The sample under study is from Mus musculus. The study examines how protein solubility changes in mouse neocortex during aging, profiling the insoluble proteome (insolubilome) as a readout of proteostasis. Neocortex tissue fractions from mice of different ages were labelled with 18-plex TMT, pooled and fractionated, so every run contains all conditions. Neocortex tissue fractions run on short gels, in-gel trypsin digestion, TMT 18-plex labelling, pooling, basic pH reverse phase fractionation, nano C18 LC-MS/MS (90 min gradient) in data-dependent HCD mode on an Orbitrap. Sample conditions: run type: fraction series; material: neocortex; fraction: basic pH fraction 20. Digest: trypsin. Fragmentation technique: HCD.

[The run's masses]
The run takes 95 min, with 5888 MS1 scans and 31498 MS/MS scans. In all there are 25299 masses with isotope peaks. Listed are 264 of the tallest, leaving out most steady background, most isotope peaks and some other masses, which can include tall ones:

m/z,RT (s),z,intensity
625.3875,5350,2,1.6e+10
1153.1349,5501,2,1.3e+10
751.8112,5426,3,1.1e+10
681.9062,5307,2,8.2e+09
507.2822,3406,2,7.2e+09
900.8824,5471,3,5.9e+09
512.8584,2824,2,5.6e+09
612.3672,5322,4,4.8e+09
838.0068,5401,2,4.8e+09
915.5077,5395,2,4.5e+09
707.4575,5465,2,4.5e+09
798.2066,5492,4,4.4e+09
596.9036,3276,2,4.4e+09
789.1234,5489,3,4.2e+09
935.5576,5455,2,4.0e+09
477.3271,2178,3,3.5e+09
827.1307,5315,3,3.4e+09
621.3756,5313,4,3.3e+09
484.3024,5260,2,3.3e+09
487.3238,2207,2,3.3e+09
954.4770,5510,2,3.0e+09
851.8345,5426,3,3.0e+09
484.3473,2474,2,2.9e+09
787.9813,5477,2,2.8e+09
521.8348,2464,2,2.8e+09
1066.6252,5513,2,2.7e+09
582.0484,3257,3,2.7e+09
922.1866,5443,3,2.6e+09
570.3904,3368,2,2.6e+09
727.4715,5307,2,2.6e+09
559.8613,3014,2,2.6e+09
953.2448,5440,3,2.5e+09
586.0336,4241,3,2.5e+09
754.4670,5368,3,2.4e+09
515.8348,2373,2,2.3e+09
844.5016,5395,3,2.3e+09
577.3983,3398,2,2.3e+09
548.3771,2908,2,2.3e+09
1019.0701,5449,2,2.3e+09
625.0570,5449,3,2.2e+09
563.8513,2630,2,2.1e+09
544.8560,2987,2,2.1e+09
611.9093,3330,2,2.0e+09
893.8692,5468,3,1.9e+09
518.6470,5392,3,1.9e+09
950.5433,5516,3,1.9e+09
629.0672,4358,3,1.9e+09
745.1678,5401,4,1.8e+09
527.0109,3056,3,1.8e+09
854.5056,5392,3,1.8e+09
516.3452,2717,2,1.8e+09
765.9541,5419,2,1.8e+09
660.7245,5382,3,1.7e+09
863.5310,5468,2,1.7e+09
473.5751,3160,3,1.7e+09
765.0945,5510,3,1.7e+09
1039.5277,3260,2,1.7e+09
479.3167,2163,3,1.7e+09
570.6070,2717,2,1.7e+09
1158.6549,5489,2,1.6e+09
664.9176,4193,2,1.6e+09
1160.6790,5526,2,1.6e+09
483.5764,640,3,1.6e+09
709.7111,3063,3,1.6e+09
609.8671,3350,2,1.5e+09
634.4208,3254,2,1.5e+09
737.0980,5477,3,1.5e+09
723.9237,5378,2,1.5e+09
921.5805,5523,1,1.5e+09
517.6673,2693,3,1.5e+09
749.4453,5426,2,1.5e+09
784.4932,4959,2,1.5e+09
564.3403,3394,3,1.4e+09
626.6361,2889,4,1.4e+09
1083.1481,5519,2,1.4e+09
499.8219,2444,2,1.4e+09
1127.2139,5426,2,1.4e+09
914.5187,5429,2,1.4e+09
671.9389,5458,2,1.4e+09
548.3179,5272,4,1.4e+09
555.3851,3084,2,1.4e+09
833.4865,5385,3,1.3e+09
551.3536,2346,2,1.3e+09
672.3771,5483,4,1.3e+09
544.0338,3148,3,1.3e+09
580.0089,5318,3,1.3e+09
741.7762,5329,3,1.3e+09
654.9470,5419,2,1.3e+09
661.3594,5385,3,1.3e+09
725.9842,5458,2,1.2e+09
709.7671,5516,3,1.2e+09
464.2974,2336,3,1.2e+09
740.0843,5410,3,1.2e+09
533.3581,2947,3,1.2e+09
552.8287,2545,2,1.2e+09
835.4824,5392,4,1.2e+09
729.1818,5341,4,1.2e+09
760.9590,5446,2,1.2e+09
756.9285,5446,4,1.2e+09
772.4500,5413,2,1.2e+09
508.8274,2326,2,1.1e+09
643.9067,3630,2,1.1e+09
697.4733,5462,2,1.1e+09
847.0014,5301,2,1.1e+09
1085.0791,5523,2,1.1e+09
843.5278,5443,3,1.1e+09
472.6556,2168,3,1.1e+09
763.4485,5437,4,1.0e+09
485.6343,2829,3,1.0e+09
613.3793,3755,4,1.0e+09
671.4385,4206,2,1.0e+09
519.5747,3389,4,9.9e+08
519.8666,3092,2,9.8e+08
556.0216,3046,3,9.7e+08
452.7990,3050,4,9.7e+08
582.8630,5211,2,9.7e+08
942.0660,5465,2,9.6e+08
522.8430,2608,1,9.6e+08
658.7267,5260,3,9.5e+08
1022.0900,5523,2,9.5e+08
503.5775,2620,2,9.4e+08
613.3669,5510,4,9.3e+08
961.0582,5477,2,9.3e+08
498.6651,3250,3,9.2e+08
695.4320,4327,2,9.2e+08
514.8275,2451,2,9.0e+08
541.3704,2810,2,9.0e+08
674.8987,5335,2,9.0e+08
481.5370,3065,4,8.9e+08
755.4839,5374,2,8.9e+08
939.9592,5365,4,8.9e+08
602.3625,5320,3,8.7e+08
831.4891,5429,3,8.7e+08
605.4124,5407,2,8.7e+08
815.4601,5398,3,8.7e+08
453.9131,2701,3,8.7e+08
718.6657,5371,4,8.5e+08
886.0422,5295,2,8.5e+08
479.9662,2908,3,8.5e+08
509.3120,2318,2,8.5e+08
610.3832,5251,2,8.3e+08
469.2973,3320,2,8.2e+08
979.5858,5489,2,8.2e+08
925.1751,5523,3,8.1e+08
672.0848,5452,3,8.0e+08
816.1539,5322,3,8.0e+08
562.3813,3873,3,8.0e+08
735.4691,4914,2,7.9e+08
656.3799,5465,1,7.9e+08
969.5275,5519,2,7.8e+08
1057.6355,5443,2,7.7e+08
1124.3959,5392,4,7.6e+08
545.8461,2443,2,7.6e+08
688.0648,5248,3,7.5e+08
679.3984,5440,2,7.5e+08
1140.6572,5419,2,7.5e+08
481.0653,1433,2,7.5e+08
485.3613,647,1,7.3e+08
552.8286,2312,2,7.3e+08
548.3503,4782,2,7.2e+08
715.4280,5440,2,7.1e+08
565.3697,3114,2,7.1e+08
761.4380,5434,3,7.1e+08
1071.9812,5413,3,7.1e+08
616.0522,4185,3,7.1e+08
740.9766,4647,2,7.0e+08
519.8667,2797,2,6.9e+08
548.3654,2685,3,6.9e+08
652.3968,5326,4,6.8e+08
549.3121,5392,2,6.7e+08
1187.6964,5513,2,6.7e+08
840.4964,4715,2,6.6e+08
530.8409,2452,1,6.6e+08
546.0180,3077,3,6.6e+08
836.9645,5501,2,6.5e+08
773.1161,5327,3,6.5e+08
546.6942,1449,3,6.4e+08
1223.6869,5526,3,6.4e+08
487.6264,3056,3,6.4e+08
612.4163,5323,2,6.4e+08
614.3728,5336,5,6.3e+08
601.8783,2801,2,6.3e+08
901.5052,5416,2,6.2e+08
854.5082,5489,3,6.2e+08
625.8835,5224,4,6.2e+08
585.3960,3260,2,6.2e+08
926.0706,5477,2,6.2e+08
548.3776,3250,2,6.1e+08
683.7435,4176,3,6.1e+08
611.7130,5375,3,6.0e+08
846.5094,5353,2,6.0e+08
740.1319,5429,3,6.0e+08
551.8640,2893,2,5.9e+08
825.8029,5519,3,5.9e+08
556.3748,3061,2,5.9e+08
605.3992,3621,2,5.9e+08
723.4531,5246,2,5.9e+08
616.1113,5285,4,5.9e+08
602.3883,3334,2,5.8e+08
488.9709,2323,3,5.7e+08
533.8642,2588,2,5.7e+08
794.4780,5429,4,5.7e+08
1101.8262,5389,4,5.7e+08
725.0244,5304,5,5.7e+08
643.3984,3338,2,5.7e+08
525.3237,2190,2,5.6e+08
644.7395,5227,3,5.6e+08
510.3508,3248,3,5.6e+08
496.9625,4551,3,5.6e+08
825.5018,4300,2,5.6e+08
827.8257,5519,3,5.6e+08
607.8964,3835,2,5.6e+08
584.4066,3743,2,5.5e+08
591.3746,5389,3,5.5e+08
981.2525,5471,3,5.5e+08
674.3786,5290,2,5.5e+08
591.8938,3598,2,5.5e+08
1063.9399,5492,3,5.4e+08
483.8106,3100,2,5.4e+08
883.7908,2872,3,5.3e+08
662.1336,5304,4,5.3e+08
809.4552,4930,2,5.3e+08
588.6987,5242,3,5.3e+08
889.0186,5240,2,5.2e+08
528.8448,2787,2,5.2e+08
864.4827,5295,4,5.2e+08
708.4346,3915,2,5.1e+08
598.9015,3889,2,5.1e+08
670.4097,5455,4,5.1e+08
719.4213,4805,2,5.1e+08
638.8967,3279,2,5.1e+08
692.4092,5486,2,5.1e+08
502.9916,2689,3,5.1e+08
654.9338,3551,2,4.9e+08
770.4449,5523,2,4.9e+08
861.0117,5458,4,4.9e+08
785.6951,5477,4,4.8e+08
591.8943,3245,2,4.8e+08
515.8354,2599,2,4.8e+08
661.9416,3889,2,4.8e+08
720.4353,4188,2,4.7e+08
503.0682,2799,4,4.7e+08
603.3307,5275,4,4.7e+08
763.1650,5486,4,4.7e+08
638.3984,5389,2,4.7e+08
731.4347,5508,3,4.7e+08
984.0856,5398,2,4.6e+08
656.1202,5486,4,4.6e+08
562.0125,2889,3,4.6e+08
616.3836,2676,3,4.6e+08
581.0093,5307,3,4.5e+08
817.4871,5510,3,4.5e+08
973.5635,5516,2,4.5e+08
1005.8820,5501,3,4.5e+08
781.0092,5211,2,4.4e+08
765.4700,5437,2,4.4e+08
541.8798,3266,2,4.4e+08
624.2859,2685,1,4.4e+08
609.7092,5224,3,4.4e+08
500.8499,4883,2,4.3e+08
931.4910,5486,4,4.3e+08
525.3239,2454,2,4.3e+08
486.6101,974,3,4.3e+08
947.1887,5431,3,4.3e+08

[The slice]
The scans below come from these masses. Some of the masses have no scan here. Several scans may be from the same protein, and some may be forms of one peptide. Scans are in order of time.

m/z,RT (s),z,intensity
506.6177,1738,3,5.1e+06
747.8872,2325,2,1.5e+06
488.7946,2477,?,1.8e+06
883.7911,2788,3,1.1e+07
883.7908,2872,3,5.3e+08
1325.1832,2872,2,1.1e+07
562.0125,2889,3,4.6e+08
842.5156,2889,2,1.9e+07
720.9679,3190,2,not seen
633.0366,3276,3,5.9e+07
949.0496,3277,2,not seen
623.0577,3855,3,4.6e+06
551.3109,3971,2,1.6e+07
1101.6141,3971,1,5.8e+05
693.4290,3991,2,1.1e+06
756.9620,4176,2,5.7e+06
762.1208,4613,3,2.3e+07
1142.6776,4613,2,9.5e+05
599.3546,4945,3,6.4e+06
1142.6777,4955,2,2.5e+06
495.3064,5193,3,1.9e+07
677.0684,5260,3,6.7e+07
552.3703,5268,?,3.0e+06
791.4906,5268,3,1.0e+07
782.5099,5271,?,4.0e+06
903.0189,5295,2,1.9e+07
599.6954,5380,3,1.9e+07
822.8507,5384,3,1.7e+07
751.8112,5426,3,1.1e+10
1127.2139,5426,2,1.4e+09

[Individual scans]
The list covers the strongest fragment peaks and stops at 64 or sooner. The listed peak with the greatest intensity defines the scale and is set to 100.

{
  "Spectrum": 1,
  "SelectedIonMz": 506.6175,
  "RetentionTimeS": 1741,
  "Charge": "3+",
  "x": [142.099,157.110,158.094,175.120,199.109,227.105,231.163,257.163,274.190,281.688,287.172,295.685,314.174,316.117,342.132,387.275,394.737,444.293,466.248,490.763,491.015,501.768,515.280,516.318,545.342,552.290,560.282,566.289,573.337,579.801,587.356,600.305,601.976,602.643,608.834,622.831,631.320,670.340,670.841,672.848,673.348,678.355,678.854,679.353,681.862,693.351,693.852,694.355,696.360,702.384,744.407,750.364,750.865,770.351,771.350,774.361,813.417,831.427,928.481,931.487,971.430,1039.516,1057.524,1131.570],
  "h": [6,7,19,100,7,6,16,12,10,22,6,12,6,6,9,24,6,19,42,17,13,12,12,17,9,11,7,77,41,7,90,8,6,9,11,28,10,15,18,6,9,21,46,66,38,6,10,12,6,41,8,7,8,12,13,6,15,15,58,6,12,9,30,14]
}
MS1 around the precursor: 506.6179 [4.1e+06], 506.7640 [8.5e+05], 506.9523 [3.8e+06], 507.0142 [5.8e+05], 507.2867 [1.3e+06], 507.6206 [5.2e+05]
Fragment ions: 175.120 (y1), 274.190 (y2), 387.275 (y3), 516.318 (y4), 587.356 (y5), 702.384 (y6), 831.427 (y7), 928.481 (y8), 1057.524 (y9), 231.163 (b1++), 295.685 (b2++), 931.487 (b5), 466.248 (b5++), 501.768 (b6++), 1131.570 (b7), 566.289 (b7++), 622.831 (b8++), 157.110 (y1-H2O), 158.094 (y1-NH3), 257.163 (y2-NH3), 813.417 (y7-H2O), 1039.516 (y9-H2O), 573.337 (b2-NH3), 287.172 (b2-NH3++), 199.109 (internal EP-CO), 227.105 (internal EP), 314.174 (internal AEL), 316.117 (internal EDA), 342.132 (internal PED)
Top hit: [+304.2071]-REPEDAELVR 99%
From: A-kinase anchor protein 7 isoform alpha (Akap7, O55074)

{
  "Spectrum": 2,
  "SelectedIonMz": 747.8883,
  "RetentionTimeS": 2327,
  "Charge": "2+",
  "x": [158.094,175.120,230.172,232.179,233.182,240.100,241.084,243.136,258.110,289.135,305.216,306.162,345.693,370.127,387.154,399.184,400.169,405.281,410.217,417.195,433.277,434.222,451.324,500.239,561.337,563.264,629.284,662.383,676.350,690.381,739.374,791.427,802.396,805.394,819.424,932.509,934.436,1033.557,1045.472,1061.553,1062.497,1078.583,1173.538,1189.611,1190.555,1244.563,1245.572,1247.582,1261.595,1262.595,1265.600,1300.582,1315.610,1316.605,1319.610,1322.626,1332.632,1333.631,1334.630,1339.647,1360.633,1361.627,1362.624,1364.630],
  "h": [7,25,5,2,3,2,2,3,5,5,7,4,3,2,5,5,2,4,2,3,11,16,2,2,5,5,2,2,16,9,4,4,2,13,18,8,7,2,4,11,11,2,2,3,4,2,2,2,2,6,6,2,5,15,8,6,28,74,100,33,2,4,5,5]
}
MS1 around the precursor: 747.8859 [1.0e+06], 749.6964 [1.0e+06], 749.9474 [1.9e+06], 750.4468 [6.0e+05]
Fragment ions: 175.120 (y1), 306.162 (y2), 434.222 (y3), 563.264 (y4), 676.350 (y5), 805.394 (y6), 934.436 (y7), 1062.497 (y8), 433.277 (b1), 561.337 (b2), 690.381 (b3), 819.424 (b4), 932.509 (b5), 1061.553 (b6), 1189.611 (b7), 158.094 (y1-NH3), 289.135 (y2-NH3), 417.195 (y3-NH3), 1045.472 (y8-NH3), 802.396 (b4-NH3), 405.281 (a1), 662.383 (a3), 791.427 (a4), 1033.557 (a6), 739.374 (precursor-NH3++), 387.154 (internal QEE), 500.239 (internal QEEL), 305.216 (cleaved tag)
Top hit: [+304.2071]-QQEELEQMR 99%
From: Centrosomal protein of 120 kDa (Cep120, Q7TSG1)

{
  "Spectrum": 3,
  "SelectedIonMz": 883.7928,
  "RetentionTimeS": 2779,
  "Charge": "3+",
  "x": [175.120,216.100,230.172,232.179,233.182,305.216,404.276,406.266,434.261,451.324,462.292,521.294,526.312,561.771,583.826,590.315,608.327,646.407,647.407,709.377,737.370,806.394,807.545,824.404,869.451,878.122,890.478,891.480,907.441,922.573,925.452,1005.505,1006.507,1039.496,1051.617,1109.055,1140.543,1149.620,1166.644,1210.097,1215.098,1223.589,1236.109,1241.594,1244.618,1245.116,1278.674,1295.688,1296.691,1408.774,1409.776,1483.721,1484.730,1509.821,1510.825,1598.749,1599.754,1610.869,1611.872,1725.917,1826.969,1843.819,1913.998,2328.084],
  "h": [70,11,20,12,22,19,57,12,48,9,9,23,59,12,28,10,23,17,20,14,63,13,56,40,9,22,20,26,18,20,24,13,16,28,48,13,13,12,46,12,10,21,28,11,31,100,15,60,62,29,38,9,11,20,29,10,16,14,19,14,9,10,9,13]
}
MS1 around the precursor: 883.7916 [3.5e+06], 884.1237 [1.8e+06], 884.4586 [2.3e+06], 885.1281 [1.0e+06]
Fragment ions: 175.120 (y1), 807.545 (y4), 404.276 (y4++), 922.573 (y5), 1051.617 (y6), 526.312 (y6++), 1166.644 (y7), 583.826 (y7++), 1295.688 (y8), 1408.774 (y9), 1509.821 (y10), 1610.869 (y11), 434.261 (b1), 521.294 (b2), 608.327 (b3), 737.370 (b4), 824.404 (b5), 925.452 (b6), 1039.496 (b7), 1140.543 (b8), 1241.594 (b9), 1483.721 (b11), 1598.749 (b12), 1149.620 (y7-NH3), 590.315 (b3-H2O), 806.394 (b5-H2O), 907.441 (b6-H2O), 1223.589 (b9-H2O), 406.266 (a1), 709.377 (a4), 878.122 (precursor-NH3+++), 216.100 (internal TN), 305.216 (cleaved tag), 1296.691 (y8 isotope), 1409.776 (y9 isotope), 1484.730 (b11 isotope), 1510.825 (y10 isotope), 1599.754 (b12 isotope), 1611.872 (y11 isotope)
Top hit: [+304.2071]-ESSESTNTTIEDEDTK[+304.2071]VR 99%
From: Calcium/calmodulin-dependent protein kinase type II subunit alpha (Camk2a, P11798)

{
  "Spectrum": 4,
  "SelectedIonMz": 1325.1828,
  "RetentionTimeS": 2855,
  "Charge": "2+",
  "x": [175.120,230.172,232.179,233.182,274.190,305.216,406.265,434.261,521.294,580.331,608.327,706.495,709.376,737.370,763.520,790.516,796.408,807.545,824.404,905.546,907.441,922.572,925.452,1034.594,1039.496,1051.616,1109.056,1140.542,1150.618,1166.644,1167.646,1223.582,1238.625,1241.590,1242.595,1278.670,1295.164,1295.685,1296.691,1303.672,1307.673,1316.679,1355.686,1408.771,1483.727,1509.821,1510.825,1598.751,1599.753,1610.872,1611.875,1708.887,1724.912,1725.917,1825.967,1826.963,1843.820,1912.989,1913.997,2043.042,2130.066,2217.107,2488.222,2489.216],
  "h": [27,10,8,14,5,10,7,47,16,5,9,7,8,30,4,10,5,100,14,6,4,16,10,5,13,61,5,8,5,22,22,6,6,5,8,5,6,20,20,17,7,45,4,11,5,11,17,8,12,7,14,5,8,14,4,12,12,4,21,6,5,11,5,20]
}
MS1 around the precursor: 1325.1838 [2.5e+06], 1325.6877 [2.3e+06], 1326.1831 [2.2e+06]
Same neutral mass as scan 3, in a different charge state. The peaks in common include that scan's y4, y5, y6, y7, y8, y9, y10 and y11.
Fragment ions: 175.120 (y1), 274.190 (y2), 706.495 (y3), 807.545 (y4), 922.572 (y5), 1051.616 (y6), 1166.644 (y7), 1295.685 (y8), 1408.771 (y9), 1509.821 (y10), 1610.872 (y11), 1724.912 (y12), 1825.967 (y13), 1912.989 (y14), 434.261 (b1), 521.294 (b2), 608.327 (b3), 737.370 (b4), 824.404 (b5), 925.452 (b6), 1039.496 (b7), 1140.542 (b8), 1241.590 (b9), 1483.727 (b11), 1598.751 (b12), 790.516 (y4-NH3), 905.546 (y5-NH3), 1034.594 (y6-NH3), 1278.670 (y8-NH3), 907.441 (b6-H2O), 1223.582 (b9-H2O), 406.265 (a1), 580.331 (a3), 709.376 (a4), 796.408 (a5), 1316.679 (precursor-NH3++), 305.216 (cleaved tag), 1167.646 (y7 isotope), 1242.595 (b9 isotope), 1296.691 (y8 isotope), 1510.825 (y10 isotope), 1599.753 (b12 isotope), 1611.875 (y11 isotope), 1725.917 (y12 isotope)
Top hit: [+304.2071]-ESSESTNTTIEDEDTK[+304.2071]VR 99%
From: Calcium/calmodulin-dependent protein kinase type II subunit alpha (Camk2a, P11798)

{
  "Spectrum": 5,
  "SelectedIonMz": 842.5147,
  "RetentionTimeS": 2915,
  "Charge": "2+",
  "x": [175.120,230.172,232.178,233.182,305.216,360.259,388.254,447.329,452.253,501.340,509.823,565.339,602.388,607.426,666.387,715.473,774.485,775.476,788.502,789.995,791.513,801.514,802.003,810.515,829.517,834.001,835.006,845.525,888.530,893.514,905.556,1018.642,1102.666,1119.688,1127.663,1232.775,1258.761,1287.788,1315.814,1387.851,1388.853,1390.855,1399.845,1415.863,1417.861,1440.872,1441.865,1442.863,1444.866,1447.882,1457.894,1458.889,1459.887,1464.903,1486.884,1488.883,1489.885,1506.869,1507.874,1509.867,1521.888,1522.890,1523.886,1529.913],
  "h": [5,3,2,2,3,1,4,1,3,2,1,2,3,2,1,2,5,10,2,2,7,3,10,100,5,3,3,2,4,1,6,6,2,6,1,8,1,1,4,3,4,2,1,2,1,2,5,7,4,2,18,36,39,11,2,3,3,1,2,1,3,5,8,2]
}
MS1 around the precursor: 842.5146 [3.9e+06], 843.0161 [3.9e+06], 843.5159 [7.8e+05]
Fragment ions: 175.120 (y1), 607.426 (y2), 791.513 (y4), 905.556 (y5), 1018.642 (y6), 509.823 (y6++), 1119.688 (y7), 1232.775 (y8), 452.253 (b1), 565.339 (b2), 666.387 (b3), 893.514 (b5), 774.485 (y4-NH3), 888.530 (y5-NH3), 1102.666 (y7-NH3), 501.340 (b2-CH4SO), 602.388 (b3-CH4SO), 715.473 (b4-CH4SO), 829.517 (b5-CH4SO), 810.515 (precursor-CH4SO++), 834.001 (precursor-NH3++), 305.216 (cleaved tag)
Top hit: [+304.2071]-M[+15.9949]LTINPSK[+304.2071]R 99%
From: Calcium/calmodulin-dependent protein kinase type II subunit alpha (Camk2a, P11798)

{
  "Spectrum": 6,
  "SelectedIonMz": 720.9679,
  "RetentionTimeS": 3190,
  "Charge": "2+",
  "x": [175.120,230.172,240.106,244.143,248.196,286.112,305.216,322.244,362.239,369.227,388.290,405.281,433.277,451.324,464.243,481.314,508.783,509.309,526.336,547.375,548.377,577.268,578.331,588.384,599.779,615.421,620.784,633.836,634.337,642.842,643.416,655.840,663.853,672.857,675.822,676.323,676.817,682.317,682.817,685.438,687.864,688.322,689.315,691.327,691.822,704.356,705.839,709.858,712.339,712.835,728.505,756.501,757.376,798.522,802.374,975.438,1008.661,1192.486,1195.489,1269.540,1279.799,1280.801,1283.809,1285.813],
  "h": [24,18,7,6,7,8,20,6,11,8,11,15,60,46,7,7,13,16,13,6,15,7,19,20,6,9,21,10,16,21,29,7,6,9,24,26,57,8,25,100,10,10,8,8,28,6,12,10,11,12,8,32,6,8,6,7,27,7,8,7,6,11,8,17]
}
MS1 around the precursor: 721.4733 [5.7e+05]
Fragment ions: 451.324 (y1), 588.384 (y2), 685.438 (y3), 798.522 (y4), 1008.661 (y6), 433.277 (b1), 643.416 (b3), 756.501 (b4), 405.281 (a1), 615.421 (a3), 728.505 (a4), 305.216 (cleaved tag)
Top hit: [+304.2071]-QPLLPHK[+304.2071] 98%
From: Solute carrier family 22 member 23 (Slc22a23, Q3UHH2)

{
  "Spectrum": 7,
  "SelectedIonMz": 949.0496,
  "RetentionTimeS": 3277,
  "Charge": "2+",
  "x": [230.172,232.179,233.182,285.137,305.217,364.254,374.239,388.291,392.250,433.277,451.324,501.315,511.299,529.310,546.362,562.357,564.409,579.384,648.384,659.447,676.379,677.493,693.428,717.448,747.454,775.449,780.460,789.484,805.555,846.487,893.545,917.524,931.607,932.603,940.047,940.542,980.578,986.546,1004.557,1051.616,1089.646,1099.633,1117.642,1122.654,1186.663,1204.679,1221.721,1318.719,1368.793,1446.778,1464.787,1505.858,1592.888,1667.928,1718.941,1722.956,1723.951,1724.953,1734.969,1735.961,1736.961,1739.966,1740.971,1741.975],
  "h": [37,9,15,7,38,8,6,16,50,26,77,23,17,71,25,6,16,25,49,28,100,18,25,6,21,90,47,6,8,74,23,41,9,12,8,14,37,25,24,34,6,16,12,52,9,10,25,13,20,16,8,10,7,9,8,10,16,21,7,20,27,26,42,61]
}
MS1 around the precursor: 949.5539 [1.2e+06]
Fragment ions: 451.324 (y1), 579.384 (y2), 693.428 (y3), 780.460 (y4), 893.545 (y5), 980.578 (y6), 1051.616 (y7), 1122.654 (y8), 1221.721 (y9), 1368.793 (y10), 1505.858 (y11), 392.250 (b1), 529.310 (b2), 676.379 (b3), 775.449 (b4), 846.487 (b5), 917.524 (b6), 1004.557 (b7), 1117.642 (b8), 1204.679 (b9), 1318.719 (b10), 1446.778 (b11), 562.357 (y2-NH3), 511.299 (b2-H2O), 986.546 (b7-H2O), 1099.633 (b8-H2O), 1186.663 (b9-H2O), 364.254 (a1), 501.315 (a2), 648.384 (a3), 747.454 (a4), 1089.646 (a8), 940.047 (precursor-H2O++), 940.542 (precursor-NH3++), 285.137 (internal HF), 305.217 (cleaved tag)
Top hit: [+304.2071]-SHFVAASLSNQK[+304.2071] 99%
From: ATP-dependent RNA helicase DDX42 (Ddx42, Q810A7)

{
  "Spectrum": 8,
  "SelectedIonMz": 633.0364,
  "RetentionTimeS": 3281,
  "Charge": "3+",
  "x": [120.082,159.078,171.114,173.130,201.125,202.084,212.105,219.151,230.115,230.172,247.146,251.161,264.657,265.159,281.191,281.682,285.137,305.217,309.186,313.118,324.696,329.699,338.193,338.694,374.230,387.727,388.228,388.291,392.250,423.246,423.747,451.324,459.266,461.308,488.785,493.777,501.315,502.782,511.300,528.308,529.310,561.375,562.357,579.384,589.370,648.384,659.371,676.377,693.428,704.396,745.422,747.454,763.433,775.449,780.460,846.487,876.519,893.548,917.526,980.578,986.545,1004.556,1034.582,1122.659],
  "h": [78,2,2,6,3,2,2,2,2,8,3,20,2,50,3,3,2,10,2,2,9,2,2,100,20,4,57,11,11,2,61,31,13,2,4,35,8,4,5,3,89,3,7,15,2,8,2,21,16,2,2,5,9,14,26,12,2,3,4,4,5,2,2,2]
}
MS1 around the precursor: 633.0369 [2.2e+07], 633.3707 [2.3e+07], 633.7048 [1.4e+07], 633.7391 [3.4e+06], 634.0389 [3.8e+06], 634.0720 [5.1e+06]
The same neutral mass as scan 7, at another charge and at about the same time. The peaks in common include scan 7's b7, y1, y2, y3, y4, y5, y6 and y8.
Fragment ions: 451.324 (y1), 579.384 (y2), 693.428 (y3), 780.460 (y4), 893.548 (y5), 980.578 (y6), 1122.659 (y8), 392.250 (b1), 529.310 (b2), 265.159 (b2++), 676.377 (b3), 338.694 (b3++), 775.449 (b4), 388.228 (b4++), 846.487 (b5), 423.747 (b5++), 917.526 (b6), 459.266 (b6++), 1004.556 (b7), 502.782 (b7++), 561.375 (y2-H2O), 562.357 (y2-NH3), 281.682 (y2-NH3++), 763.433 (y4-NH3), 876.519 (y5-NH3), 1034.582 (y7-NH3), 511.300 (b2-H2O), 986.545 (b7-H2O), 493.777 (b7-H2O++), 501.315 (a2), 648.384 (a3), 747.454 (a4), 159.078 (internal AS), 171.114 (internal VA), 173.130 (internal SL-CO), 201.125 (internal SL), 202.084 (internal SN), 212.105 (internal AAS-H2O), 219.151 (internal FV-CO), 230.115 (internal AAS), 247.146 (internal FV), 285.137 (internal HF), 120.082 (immonium F), 305.217 (cleaved tag)
Top hit: [+304.2071]-SHFVAASLSNQK[+304.2071] 99%
From: ATP-dependent RNA helicase DDX42 (Ddx42, Q810A7)

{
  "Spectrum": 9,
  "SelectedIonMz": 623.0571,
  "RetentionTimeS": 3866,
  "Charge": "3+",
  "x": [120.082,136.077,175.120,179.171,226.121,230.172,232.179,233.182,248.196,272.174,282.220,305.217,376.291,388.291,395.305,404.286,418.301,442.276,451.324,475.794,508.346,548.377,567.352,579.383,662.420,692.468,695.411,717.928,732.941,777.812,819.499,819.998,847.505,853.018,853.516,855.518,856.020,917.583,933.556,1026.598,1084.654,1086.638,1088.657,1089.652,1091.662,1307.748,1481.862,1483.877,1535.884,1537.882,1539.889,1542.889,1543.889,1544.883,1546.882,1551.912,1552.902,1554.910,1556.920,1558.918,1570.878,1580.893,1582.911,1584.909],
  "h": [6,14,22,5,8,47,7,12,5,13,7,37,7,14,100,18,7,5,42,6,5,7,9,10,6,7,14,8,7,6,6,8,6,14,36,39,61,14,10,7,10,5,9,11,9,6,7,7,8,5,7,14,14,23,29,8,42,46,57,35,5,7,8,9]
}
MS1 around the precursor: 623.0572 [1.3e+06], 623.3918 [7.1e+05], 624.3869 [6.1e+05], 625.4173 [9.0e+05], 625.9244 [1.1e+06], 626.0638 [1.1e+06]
Fragment ions: 451.324 (y1), 579.383 (y2), 692.468 (y3), 917.583 (y5), 404.286 (b1), 567.352 (b2), 695.411 (b3), 475.794 (b5++), 933.556 (b5-NH3), 376.291 (a1), 136.077 (immonium Y), 305.217 (cleaved tag)
Top hit: [+304.2071]-VYQVRPQLQK[+304.2071] 90%
From: E3 ubiquitin/ISG15 ligase TRIM25 (Trim25, Q61510)

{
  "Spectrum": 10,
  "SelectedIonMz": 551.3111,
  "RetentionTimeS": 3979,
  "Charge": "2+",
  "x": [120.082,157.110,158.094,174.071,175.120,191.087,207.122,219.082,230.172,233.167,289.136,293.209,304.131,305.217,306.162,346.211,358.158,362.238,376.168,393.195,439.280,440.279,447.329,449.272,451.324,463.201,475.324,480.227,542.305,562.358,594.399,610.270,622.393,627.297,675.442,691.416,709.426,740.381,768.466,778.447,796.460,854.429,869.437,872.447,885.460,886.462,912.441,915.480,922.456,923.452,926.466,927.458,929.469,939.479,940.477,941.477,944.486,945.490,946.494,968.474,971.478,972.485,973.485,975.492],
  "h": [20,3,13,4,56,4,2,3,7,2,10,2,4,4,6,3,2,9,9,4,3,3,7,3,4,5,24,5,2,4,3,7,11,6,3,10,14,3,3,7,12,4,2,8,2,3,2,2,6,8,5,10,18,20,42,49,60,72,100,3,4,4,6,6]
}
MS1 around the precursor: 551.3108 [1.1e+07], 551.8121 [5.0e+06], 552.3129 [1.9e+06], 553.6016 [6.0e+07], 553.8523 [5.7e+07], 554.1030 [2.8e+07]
Fragment ions: 175.120 (y1), 306.162 (y2), 393.195 (y3), 480.227 (y4), 627.297 (y5), 740.381 (y6), 362.238 (b1), 475.324 (b2), 622.393 (b3), 709.426 (b4), 796.460 (b5), 157.110 (y1-H2O), 158.094 (y1-NH3), 289.136 (y2-NH3), 376.168 (y3-NH3), 463.201 (y4-NH3), 610.270 (y5-NH3), 691.416 (b4-H2O), 778.447 (b5-H2O), 447.329 (a2), 594.399 (a3), 768.466 (a5), 542.305 (precursor-H2O++), 120.082 (immonium F), 305.217 (cleaved tag)
Top hit: [+304.2071]-GIFSSMR 99%
From: APC membrane recruitment protein 2 (Amer2, Q8CCJ4)

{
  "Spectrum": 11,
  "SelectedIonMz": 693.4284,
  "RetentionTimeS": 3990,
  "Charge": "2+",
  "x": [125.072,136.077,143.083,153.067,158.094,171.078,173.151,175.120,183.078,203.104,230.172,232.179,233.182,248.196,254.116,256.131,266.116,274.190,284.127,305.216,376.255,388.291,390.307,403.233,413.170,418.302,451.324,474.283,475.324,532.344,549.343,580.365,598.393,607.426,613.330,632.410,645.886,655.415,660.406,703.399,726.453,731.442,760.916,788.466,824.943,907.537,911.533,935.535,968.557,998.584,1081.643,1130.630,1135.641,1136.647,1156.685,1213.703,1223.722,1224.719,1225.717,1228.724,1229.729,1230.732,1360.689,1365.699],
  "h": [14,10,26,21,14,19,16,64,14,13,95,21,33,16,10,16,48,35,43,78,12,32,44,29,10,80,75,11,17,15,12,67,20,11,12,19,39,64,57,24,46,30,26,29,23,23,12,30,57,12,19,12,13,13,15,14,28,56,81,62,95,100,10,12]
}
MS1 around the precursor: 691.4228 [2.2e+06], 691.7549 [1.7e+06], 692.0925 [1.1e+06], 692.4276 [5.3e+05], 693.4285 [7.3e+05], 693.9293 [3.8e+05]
Fragment ions: 451.324 (y1), 598.393 (y2), 655.415 (y3), 726.453 (y4), 911.533 (y6), 968.557 (y7), 418.302 (b1), 475.324 (b2), 532.344 (b3), 660.406 (b4), 731.442 (b5), 788.466 (b6), 935.535 (b7), 390.307 (a1), 632.410 (a4), 907.537 (a7), 305.216 (cleaved tag)
Top hit: [+304.2071]-LGGQAGFK[+304.2071] 99%
From: DNA 3'-5' helicase (Recql, F6S4D9)

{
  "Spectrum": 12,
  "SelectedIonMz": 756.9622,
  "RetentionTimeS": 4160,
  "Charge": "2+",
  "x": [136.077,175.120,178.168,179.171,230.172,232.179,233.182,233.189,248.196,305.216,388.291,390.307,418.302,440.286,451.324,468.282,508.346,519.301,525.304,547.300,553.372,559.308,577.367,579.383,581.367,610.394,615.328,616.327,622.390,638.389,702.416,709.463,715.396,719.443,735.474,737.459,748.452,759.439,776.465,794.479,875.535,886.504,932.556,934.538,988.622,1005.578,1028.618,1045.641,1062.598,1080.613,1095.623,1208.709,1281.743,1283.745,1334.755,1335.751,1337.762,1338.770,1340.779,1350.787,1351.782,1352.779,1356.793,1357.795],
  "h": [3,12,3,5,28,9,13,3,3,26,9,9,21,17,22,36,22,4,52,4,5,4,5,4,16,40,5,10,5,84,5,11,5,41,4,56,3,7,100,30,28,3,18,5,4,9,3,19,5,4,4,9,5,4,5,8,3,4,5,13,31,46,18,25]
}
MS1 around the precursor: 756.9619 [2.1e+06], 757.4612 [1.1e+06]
Fragment ions: 451.324 (y1), 508.346 (y2), 622.390 (y3), 719.443 (y4), 776.465 (y5), 875.535 (y6), 988.622 (y7), 1045.641 (y8), 468.282 (b1), 525.304 (b2), 638.389 (b3), 737.459 (b4), 794.479 (b5), 1005.578 (b7), 1062.598 (b8), 702.416 (y4-NH3), 759.439 (y5-NH3), 1028.618 (y8-NH3), 440.286 (a1), 610.394 (a3), 709.463 (a4), 748.452 (precursor-NH3++), 136.077 (immonium Y), 305.216 (cleaved tag)
Top hit: [+304.2071]-YGLVGPNGK[+304.2071] 99%
From: ATP-binding cassette sub-family F member 1 (Abcf1, Q6P542)

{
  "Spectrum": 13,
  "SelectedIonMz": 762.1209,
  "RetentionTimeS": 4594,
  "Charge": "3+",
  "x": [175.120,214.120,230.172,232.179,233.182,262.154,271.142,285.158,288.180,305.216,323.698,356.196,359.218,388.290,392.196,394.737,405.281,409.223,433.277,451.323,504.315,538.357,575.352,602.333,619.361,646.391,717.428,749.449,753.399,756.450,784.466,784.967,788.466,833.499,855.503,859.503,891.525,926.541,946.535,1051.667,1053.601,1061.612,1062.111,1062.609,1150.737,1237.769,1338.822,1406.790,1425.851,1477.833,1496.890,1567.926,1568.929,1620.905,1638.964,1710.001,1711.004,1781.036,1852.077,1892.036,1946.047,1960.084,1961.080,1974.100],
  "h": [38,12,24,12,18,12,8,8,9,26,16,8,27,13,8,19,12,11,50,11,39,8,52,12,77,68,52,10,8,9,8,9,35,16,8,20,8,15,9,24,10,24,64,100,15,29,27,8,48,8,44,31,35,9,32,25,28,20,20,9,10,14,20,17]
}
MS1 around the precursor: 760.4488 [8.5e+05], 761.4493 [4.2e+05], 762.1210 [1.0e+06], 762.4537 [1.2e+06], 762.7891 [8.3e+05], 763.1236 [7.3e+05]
Fragment ions: 175.120 (y1), 262.154 (y2), 409.223 (y3), 619.361 (y5), 1051.667 (y6), 1150.737 (y7), 1237.769 (y8), 1338.822 (y9), 1425.851 (y10), 1496.890 (y11), 1567.926 (y12), 784.466 (y12++), 1638.964 (y13), 1710.001 (y14), 855.503 (y14++), 1781.036 (y15), 1852.077 (y16), 926.541 (y16++), 433.277 (b1), 504.315 (b2), 575.352 (b3), 646.391 (b4), 717.428 (b5), 788.466 (b6), 859.503 (b7), 946.535 (b8), 833.499 (b12++), 392.196 (y3-NH3), 602.333 (y5-NH3), 405.281 (a1), 756.450 (precursor-NH3+++), 214.120 (internal AAA), 285.158 (internal AAAA), 305.216 (cleaved tag), 784.967 (y12++ isotope), 1568.929 (y12 isotope), 1711.004 (y14 isotope)
Top hit: [+304.2071]-QAAAAAASTSVK[+304.2071]PIFSR 99%
From: NADH dehydrogenase [ubiquinone] 1 alpha subcomplex subunit 6 (Ndufa6, Q9CQZ5)

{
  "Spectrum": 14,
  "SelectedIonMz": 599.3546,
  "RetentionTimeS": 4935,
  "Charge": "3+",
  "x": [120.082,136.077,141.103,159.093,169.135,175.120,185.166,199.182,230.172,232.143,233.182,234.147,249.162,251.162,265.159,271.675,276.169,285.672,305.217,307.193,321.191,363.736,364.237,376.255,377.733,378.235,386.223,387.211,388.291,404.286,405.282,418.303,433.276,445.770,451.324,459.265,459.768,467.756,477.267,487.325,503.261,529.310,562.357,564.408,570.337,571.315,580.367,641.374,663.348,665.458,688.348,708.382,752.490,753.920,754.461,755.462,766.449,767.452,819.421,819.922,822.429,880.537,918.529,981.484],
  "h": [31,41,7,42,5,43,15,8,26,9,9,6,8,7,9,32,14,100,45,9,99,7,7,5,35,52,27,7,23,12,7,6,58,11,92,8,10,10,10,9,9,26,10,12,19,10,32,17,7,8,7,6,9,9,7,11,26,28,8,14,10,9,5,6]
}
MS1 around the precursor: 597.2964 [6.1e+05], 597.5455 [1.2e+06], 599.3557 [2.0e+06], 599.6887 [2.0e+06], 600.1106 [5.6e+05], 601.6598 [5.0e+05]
Fragment ions: 451.324 (y1), 580.367 (y2), 766.449 (y3), 433.276 (b1), 570.337 (b2), 285.672 (b2++), 641.374 (b3), 321.191 (b3++), 754.461 (b4), 377.733 (b4++), 459.265 (b5++), 562.357 (y2-H2O), 405.282 (a1), 136.077 (immonium Y), 159.093 (immonium W), 305.217 (cleaved tag)
Top hit: [+304.2071]-QHALYIWEK[+304.2071] 99%
From: Retinoblastoma-binding protein 5 (Rbbp5, Q8BX09)

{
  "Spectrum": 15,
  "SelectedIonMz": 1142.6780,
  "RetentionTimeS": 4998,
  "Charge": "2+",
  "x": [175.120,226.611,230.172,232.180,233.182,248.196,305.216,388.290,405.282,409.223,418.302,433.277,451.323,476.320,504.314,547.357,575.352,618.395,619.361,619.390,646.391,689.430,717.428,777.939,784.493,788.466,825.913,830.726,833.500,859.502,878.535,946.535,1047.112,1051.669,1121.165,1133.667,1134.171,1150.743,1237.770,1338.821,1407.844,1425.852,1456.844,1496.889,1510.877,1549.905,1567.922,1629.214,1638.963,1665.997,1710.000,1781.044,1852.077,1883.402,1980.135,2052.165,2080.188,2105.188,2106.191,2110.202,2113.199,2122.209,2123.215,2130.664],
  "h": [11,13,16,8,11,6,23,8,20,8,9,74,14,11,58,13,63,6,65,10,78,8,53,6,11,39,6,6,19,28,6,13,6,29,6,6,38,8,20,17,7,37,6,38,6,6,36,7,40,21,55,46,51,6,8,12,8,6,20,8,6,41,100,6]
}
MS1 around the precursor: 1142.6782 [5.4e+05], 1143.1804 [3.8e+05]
Same neutral mass as scan 13, in a different charge state, but 7 min later. The peaks in common include that scan's y9, y10, y11, y12, y13, y14, y15 and y16.
Fragment ions: 175.120 (y1), 409.223 (y3), 619.361 (y5), 1051.669 (y6), 1150.743 (y7), 1237.770 (y8), 619.390 (y8++), 1338.821 (y9), 1425.852 (y10), 1496.889 (y11), 1567.922 (y12), 1638.963 (y13), 1710.000 (y14), 1781.044 (y15), 1852.077 (y16), 433.277 (b1), 504.314 (b2), 575.352 (b3), 646.391 (b4), 717.428 (b5), 788.466 (b6), 859.502 (b7), 946.535 (b8), 1665.997 (b12), 833.500 (b12++), 1407.844 (y10-H2O), 1549.905 (y12-H2O), 1047.112 (b16-NH3++), 405.282 (a1), 476.320 (a2), 547.357 (a3), 618.395 (a4), 689.430 (a5), 1133.667 (precursor-H2O++), 1134.171 (precursor-NH3++), 305.216 (cleaved tag)
Top hit: [+304.2071]-QAAAAAASTSVK[+304.2071]PIFSR 99%
From: NADH dehydrogenase [ubiquinone] 1 alpha subcomplex subunit 6 (Ndufa6, Q9CQZ5)

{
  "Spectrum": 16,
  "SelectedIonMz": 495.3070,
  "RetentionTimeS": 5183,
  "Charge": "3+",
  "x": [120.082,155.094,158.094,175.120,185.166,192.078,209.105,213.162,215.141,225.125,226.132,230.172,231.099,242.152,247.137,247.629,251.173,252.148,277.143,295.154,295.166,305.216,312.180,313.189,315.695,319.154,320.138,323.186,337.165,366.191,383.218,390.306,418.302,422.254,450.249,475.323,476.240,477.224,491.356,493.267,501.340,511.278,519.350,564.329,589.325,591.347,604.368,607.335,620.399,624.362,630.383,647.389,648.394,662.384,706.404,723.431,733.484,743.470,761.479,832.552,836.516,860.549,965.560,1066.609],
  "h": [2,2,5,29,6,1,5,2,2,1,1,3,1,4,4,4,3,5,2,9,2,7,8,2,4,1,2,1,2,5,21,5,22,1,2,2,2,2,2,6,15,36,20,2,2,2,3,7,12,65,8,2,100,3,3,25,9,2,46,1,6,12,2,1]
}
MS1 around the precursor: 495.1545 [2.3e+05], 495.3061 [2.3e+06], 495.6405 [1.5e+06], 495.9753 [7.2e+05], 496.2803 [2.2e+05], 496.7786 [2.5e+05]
Fragment ions: 175.120 (y1), 312.180 (y2), 383.218 (y3), 511.278 (y4), 624.362 (y5), 723.431 (y6), 836.516 (y7), 965.560 (y8), 1066.609 (y9), 418.302 (b1), 519.350 (b2), 648.394 (b3), 761.479 (b4), 860.549 (b5), 158.094 (y1-NH3), 295.154 (y2-NH3), 366.191 (y3-NH3), 493.267 (y4-H2O), 247.629 (y4-NH3++), 607.335 (y5-NH3), 706.404 (y6-NH3), 501.340 (b2-H2O), 630.383 (b3-H2O), 743.470 (b4-H2O), 390.306 (a1), 491.356 (a2), 620.399 (a3), 733.484 (a4), 832.552 (a5), 185.166 (internal LV-CO), 209.105 (internal AH), 213.162 (internal LV), 231.099 (internal TE), 242.152 (internal LQ), 313.189 (internal LQA), 337.165 (internal QAH), 450.249 (internal LQAH), 305.216 (cleaved tag)
Top hit: [+304.2071]-LTELVLQAHR 99%
From: Ras-related protein Rab-15 (Rab15, Q8K386)

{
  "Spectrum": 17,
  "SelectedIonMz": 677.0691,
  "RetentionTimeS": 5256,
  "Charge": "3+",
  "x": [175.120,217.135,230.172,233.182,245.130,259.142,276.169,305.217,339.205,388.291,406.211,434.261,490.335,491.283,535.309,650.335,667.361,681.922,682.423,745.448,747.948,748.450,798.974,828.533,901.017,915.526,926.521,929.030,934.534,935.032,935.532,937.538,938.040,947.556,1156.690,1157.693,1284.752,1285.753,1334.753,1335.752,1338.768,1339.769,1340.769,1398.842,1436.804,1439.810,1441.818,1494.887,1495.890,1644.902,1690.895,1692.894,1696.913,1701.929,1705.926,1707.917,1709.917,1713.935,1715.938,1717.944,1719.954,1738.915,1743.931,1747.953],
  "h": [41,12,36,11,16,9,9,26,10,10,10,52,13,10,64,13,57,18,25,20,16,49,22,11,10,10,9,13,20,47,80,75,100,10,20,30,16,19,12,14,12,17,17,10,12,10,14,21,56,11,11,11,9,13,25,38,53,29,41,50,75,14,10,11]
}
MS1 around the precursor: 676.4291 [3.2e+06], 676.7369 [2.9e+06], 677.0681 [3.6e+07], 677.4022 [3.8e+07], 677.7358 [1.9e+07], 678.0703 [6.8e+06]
Fragment ions: 175.120 (y1), 276.169 (y2), 667.361 (y5), 1156.690 (y7), 1284.752 (y8), 1494.887 (y10), 747.948 (y10++), 434.261 (b1), 535.309 (b2), 745.448 (b4), 681.922 (b7++), 259.142 (y2-NH3), 406.211 (y3-NH3), 650.335 (y5-NH3), 339.205 (internal PLQ), 828.533 (internal PLQGK[+304.2071]), 305.217 (cleaved tag), 682.423 (b7++ isotope), 1285.753 (y8 isotope)
Top hit: [+304.2071]-ETPLQGK[+304.2071]PFFTR 99%
From: Membrane-associated guanylate kinase, WW and PDZ domain-containing protein 1 (Magi1, Q6RHR9)

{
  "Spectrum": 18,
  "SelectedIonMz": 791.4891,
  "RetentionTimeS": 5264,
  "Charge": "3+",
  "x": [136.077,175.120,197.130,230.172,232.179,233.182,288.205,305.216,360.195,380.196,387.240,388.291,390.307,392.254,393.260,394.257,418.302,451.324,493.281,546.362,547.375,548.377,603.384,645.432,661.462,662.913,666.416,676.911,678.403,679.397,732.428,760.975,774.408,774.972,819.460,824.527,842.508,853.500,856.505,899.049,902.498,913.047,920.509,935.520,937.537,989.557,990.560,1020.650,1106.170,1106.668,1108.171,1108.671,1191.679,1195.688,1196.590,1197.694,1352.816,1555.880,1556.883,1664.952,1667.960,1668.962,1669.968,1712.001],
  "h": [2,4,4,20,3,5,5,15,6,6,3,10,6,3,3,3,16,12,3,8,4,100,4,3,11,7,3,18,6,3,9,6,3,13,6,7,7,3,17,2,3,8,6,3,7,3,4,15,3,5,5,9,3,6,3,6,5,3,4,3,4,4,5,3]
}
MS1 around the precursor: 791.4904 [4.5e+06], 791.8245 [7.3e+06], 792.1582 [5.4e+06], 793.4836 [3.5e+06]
Fragment ions: 451.324 (y1), 548.377 (y2), 661.462 (y3), 824.527 (y4), 1020.650 (y6), 418.302 (b1), 546.362 (b2), 603.384 (b3), 732.428 (b4), 819.460 (b5), 920.509 (b6), 1352.816 (b7), 676.911 (b7++), 774.972 (b9++), 1712.001 (b10), 856.505 (b10++), 913.047 (b11++), 902.498 (b6-H2O), 390.307 (a1), 197.130 (internal PV), 360.195 (internal PVY), 136.077 (immonium Y), 305.216 (cleaved tag)
Top hit: [+304.2071]-LQGESTK[+304.2071]PVYIPK[+304.2071] 99%
From: E3 ubiquitin/ISG15 ligase TRIM25 (Trim25, Q61510)

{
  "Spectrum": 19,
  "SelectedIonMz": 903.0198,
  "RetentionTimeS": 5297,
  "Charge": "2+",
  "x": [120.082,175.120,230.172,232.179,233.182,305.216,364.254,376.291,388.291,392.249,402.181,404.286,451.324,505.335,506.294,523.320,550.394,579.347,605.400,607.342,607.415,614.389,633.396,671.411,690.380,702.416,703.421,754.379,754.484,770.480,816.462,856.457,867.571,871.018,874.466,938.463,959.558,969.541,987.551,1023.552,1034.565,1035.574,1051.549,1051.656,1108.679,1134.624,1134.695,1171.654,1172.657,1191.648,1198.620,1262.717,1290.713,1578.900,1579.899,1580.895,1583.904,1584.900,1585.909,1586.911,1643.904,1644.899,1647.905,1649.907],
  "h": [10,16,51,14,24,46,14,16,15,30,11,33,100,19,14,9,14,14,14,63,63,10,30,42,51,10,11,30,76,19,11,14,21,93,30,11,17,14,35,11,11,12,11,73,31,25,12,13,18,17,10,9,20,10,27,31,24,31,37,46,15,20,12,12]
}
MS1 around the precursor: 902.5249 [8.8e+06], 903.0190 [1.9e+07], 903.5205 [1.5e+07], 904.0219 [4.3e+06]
Fragment ions: 451.324 (y1), 550.394 (y2), 607.415 (y3), 754.484 (y4), 867.571 (y5), 1051.656 (y7), 392.249 (b1), 506.294 (b3), 607.342 (b4), 754.379 (b5), 938.463 (b7), 1051.549 (b8), 1198.620 (b9), 1134.695 (y8-CH4SO), 690.380 (b5-CH4SO), 874.466 (b7-CH4SO), 987.551 (b8-CH4SO), 1134.624 (b9-CH4SO), 1191.648 (b10-CH4SO), 1290.713 (b11-CH4SO), 364.254 (a1), 579.347 (a4), 1023.552 (a8), 871.018 (precursor-CH4SO++), 120.082 (immonium F), 305.216 (cleaved tag)
Top hit: [+304.2071]-SGGTM[+15.9949]PSIFGVK[+304.2071] 99%
From: APC membrane recruitment protein 2 (Amer2, Q8CCJ4)

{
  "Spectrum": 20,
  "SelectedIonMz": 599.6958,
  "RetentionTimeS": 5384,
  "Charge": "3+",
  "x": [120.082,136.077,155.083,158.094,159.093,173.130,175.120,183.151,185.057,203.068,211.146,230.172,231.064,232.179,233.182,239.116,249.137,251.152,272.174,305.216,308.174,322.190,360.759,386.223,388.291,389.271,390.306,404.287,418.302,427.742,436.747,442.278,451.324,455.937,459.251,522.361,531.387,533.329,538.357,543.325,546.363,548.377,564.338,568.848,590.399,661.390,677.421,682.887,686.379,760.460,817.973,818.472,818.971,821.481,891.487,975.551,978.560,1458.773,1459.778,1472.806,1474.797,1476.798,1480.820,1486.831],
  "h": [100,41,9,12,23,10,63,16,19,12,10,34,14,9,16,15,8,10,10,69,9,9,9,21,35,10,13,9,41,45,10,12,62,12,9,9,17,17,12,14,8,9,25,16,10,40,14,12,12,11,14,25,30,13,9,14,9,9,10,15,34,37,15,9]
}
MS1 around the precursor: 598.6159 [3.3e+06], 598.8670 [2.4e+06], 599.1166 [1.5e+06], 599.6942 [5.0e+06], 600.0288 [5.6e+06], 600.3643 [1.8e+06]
Fragment ions: 451.324 (y1), 360.759 (y3++), 389.271 (y4++), 568.848 (y7++), 418.302 (b1), 546.363 (b2), 661.390 (b3), 760.460 (b4), 590.399 (y2-NH3), 390.306 (a1), 305.216 (cleaved tag)
Top hit: [+304.2071]-IQDVMEGLRK[+304.2071] 99%
From: Pleckstrin homology domain-containing family A member 6 (Plekha6, Q7TQG1)

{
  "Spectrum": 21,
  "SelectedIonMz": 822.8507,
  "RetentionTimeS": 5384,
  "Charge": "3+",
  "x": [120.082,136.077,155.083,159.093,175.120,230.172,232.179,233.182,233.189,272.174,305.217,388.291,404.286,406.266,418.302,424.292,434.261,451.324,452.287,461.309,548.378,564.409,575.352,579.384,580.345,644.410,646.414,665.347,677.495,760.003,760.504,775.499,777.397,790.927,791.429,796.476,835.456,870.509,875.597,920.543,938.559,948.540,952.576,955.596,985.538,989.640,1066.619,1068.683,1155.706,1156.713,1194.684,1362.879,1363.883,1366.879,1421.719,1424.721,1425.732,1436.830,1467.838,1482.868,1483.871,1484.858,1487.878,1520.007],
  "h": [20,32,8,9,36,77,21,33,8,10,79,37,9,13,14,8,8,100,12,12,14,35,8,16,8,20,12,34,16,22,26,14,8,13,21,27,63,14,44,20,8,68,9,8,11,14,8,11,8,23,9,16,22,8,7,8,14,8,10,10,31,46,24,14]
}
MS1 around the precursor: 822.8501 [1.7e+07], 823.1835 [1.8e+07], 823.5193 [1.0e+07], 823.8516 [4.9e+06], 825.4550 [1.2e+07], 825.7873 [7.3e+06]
Fragment ions: 451.324 (y1), 564.409 (y2), 677.495 (y3), 875.597 (y5), 989.640 (y6), 760.003 (y8++), 406.266 (b1), 665.347 (b4), 835.456 (b6), 948.540 (b7), 796.476 (b10++), 920.543 (a7), 644.410 (internal PK[+304.2071]N), 955.596 (internal PK[+304.2071]NPTI), 305.217 (cleaved tag), 760.504 (y8++ isotope)
Top hit: [+304.2071]-TGSDLGIPK[+304.2071]NPTIIK[+304.2071] 99%
From: Reticulon-3 (Rtn3, Q9ES97)

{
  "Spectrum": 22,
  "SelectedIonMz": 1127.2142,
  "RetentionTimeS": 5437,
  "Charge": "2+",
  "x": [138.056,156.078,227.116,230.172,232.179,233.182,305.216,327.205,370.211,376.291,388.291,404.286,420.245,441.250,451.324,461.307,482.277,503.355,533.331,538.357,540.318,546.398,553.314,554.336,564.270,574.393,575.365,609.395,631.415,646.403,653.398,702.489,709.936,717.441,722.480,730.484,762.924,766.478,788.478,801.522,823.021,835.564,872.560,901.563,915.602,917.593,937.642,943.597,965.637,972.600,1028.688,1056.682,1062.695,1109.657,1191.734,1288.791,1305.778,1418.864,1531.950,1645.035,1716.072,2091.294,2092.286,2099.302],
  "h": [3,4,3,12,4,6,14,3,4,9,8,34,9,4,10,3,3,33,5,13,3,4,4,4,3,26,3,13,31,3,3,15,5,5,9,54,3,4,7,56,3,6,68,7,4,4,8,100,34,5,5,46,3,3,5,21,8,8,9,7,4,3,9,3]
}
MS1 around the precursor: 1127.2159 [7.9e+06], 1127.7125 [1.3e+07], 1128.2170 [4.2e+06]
Fragment ions: 451.324 (y1), 538.357 (y2), 609.395 (y3), 722.480 (y4), 835.564 (y5), 1288.791 (y9), 917.593 (y11++), 420.245 (b1), 533.331 (b2), 965.637 (b3), 1062.695 (b4), 1191.734 (b5), 1305.778 (b6), 653.398 (b6++), 1418.864 (b7), 709.936 (b7++), 1531.950 (b8), 766.478 (b8++), 1645.035 (b9), 823.021 (b9++), 1716.072 (b10), 937.642 (a3), 305.216 (cleaved tag)
Top hit: [+304.2071]-DLK[+304.2071]PENLLLASK[+304.2071] 99%
From: Calcium/calmodulin-dependent protein kinase type II subunit alpha (Camk2a, P11798) (or a close relative)

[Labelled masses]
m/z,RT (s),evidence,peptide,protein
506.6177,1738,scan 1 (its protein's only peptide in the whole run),[+304.2071]-REPEDAELVR,Akap7 (rests on one peptide)
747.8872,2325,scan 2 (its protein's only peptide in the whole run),[+304.2071]-QQEELEQMR,Cep120 (rests on one peptide)
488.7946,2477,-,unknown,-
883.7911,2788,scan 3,[+304.2071]-ESSESTNTTIEDEDTK[+304.2071]VR,Camk2a
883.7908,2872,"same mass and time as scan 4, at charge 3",[+304.2071]-ESSESTNTTIEDEDTK[+304.2071]VR,Camk2a
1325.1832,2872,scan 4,[+304.2071]-ESSESTNTTIEDEDTK[+304.2071]VR,Camk2a
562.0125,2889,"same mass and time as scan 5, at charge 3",[+304.2071]-M[+15.9949]LTINPSK[+304.2071]R,Camk2a
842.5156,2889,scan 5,[+304.2071]-M[+15.9949]LTINPSK[+304.2071]R,Camk2a
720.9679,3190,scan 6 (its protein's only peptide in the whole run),[+304.2071]-QPLLPHK[+304.2071],Slc22a23 (rests on one peptide)
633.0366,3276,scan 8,[+304.2071]-SHFVAASLSNQK[+304.2071],Ddx42
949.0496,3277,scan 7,[+304.2071]-SHFVAASLSNQK[+304.2071],Ddx42
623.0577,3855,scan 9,[+304.2071]-VYQVRPQLQK[+304.2071],Trim25
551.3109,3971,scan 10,[+304.2071]-GIFSSMR,Amer2
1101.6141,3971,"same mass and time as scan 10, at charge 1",[+304.2071]-GIFSSMR,Amer2
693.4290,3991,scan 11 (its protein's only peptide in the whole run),[+304.2071]-LGGQAGFK[+304.2071],Recql (rests on one peptide)
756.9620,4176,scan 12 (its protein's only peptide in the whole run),[+304.2071]-YGLVGPNGK[+304.2071],Abcf1 (rests on one peptide)
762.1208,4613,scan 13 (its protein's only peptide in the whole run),[+304.2071]-QAAAAAASTSVK[+304.2071]PIFSR,Ndufa6 (rests on one peptide)
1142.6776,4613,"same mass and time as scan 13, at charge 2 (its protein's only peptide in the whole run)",[+304.2071]-QAAAAAASTSVK[+304.2071]PIFSR,Ndufa6 (rests on one peptide)
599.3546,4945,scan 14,[+304.2071]-QHALYIWEK[+304.2071],Rbbp5
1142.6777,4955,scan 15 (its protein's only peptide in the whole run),[+304.2071]-QAAAAAASTSVK[+304.2071]PIFSR,Ndufa6 (rests on one peptide)
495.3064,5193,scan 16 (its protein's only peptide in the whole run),[+304.2071]-LTELVLQAHR,Rab15 (rests on one peptide)
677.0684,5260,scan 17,[+304.2071]-ETPLQGK[+304.2071]PFFTR,Magi1
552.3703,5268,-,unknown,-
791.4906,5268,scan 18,[+304.2071]-LQGESTK[+304.2071]PVYIPK[+304.2071],Trim25
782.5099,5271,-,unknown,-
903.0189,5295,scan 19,[+304.2071]-SGGTM[+15.9949]PSIFGVK[+304.2071],Amer2
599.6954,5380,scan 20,[+304.2071]-IQDVMEGLRK[+304.2071],Plekha6
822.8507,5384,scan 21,[+304.2071]-TGSDLGIPK[+304.2071]NPTIIK[+304.2071],Rtn3
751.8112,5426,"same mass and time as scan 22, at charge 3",[+304.2071]-DLK[+304.2071]PENLLLASK[+304.2071],Camk2a (or a close relative)
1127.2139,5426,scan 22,[+304.2071]-DLK[+304.2071]PENLLLASK[+304.2071],Camk2a (or a close relative)

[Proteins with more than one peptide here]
- Scans 3, 4, 5 and 22: 3 peptides of Calcium/calmodulin-dependent protein kinase type II subunit alpha (Camk2a, P11798). These scans cover residues 135-146, 251-259 and 329-346 of its 478 residues. 1 of the peptides could also come from a close relative.
- Scans 9 and 18: 2 peptides of E3 ubiquitin/ISG15 ligase TRIM25 (Trim25, Q61510). These scans cover residues 56-65 and 313-325 of its 634 residues.
- Scans 10 and 19: 2 peptides of APC membrane recruitment protein 2 (Amer2, Q8CCJ4). These scans cover residues 71-82 and 188-194 of its 672 residues.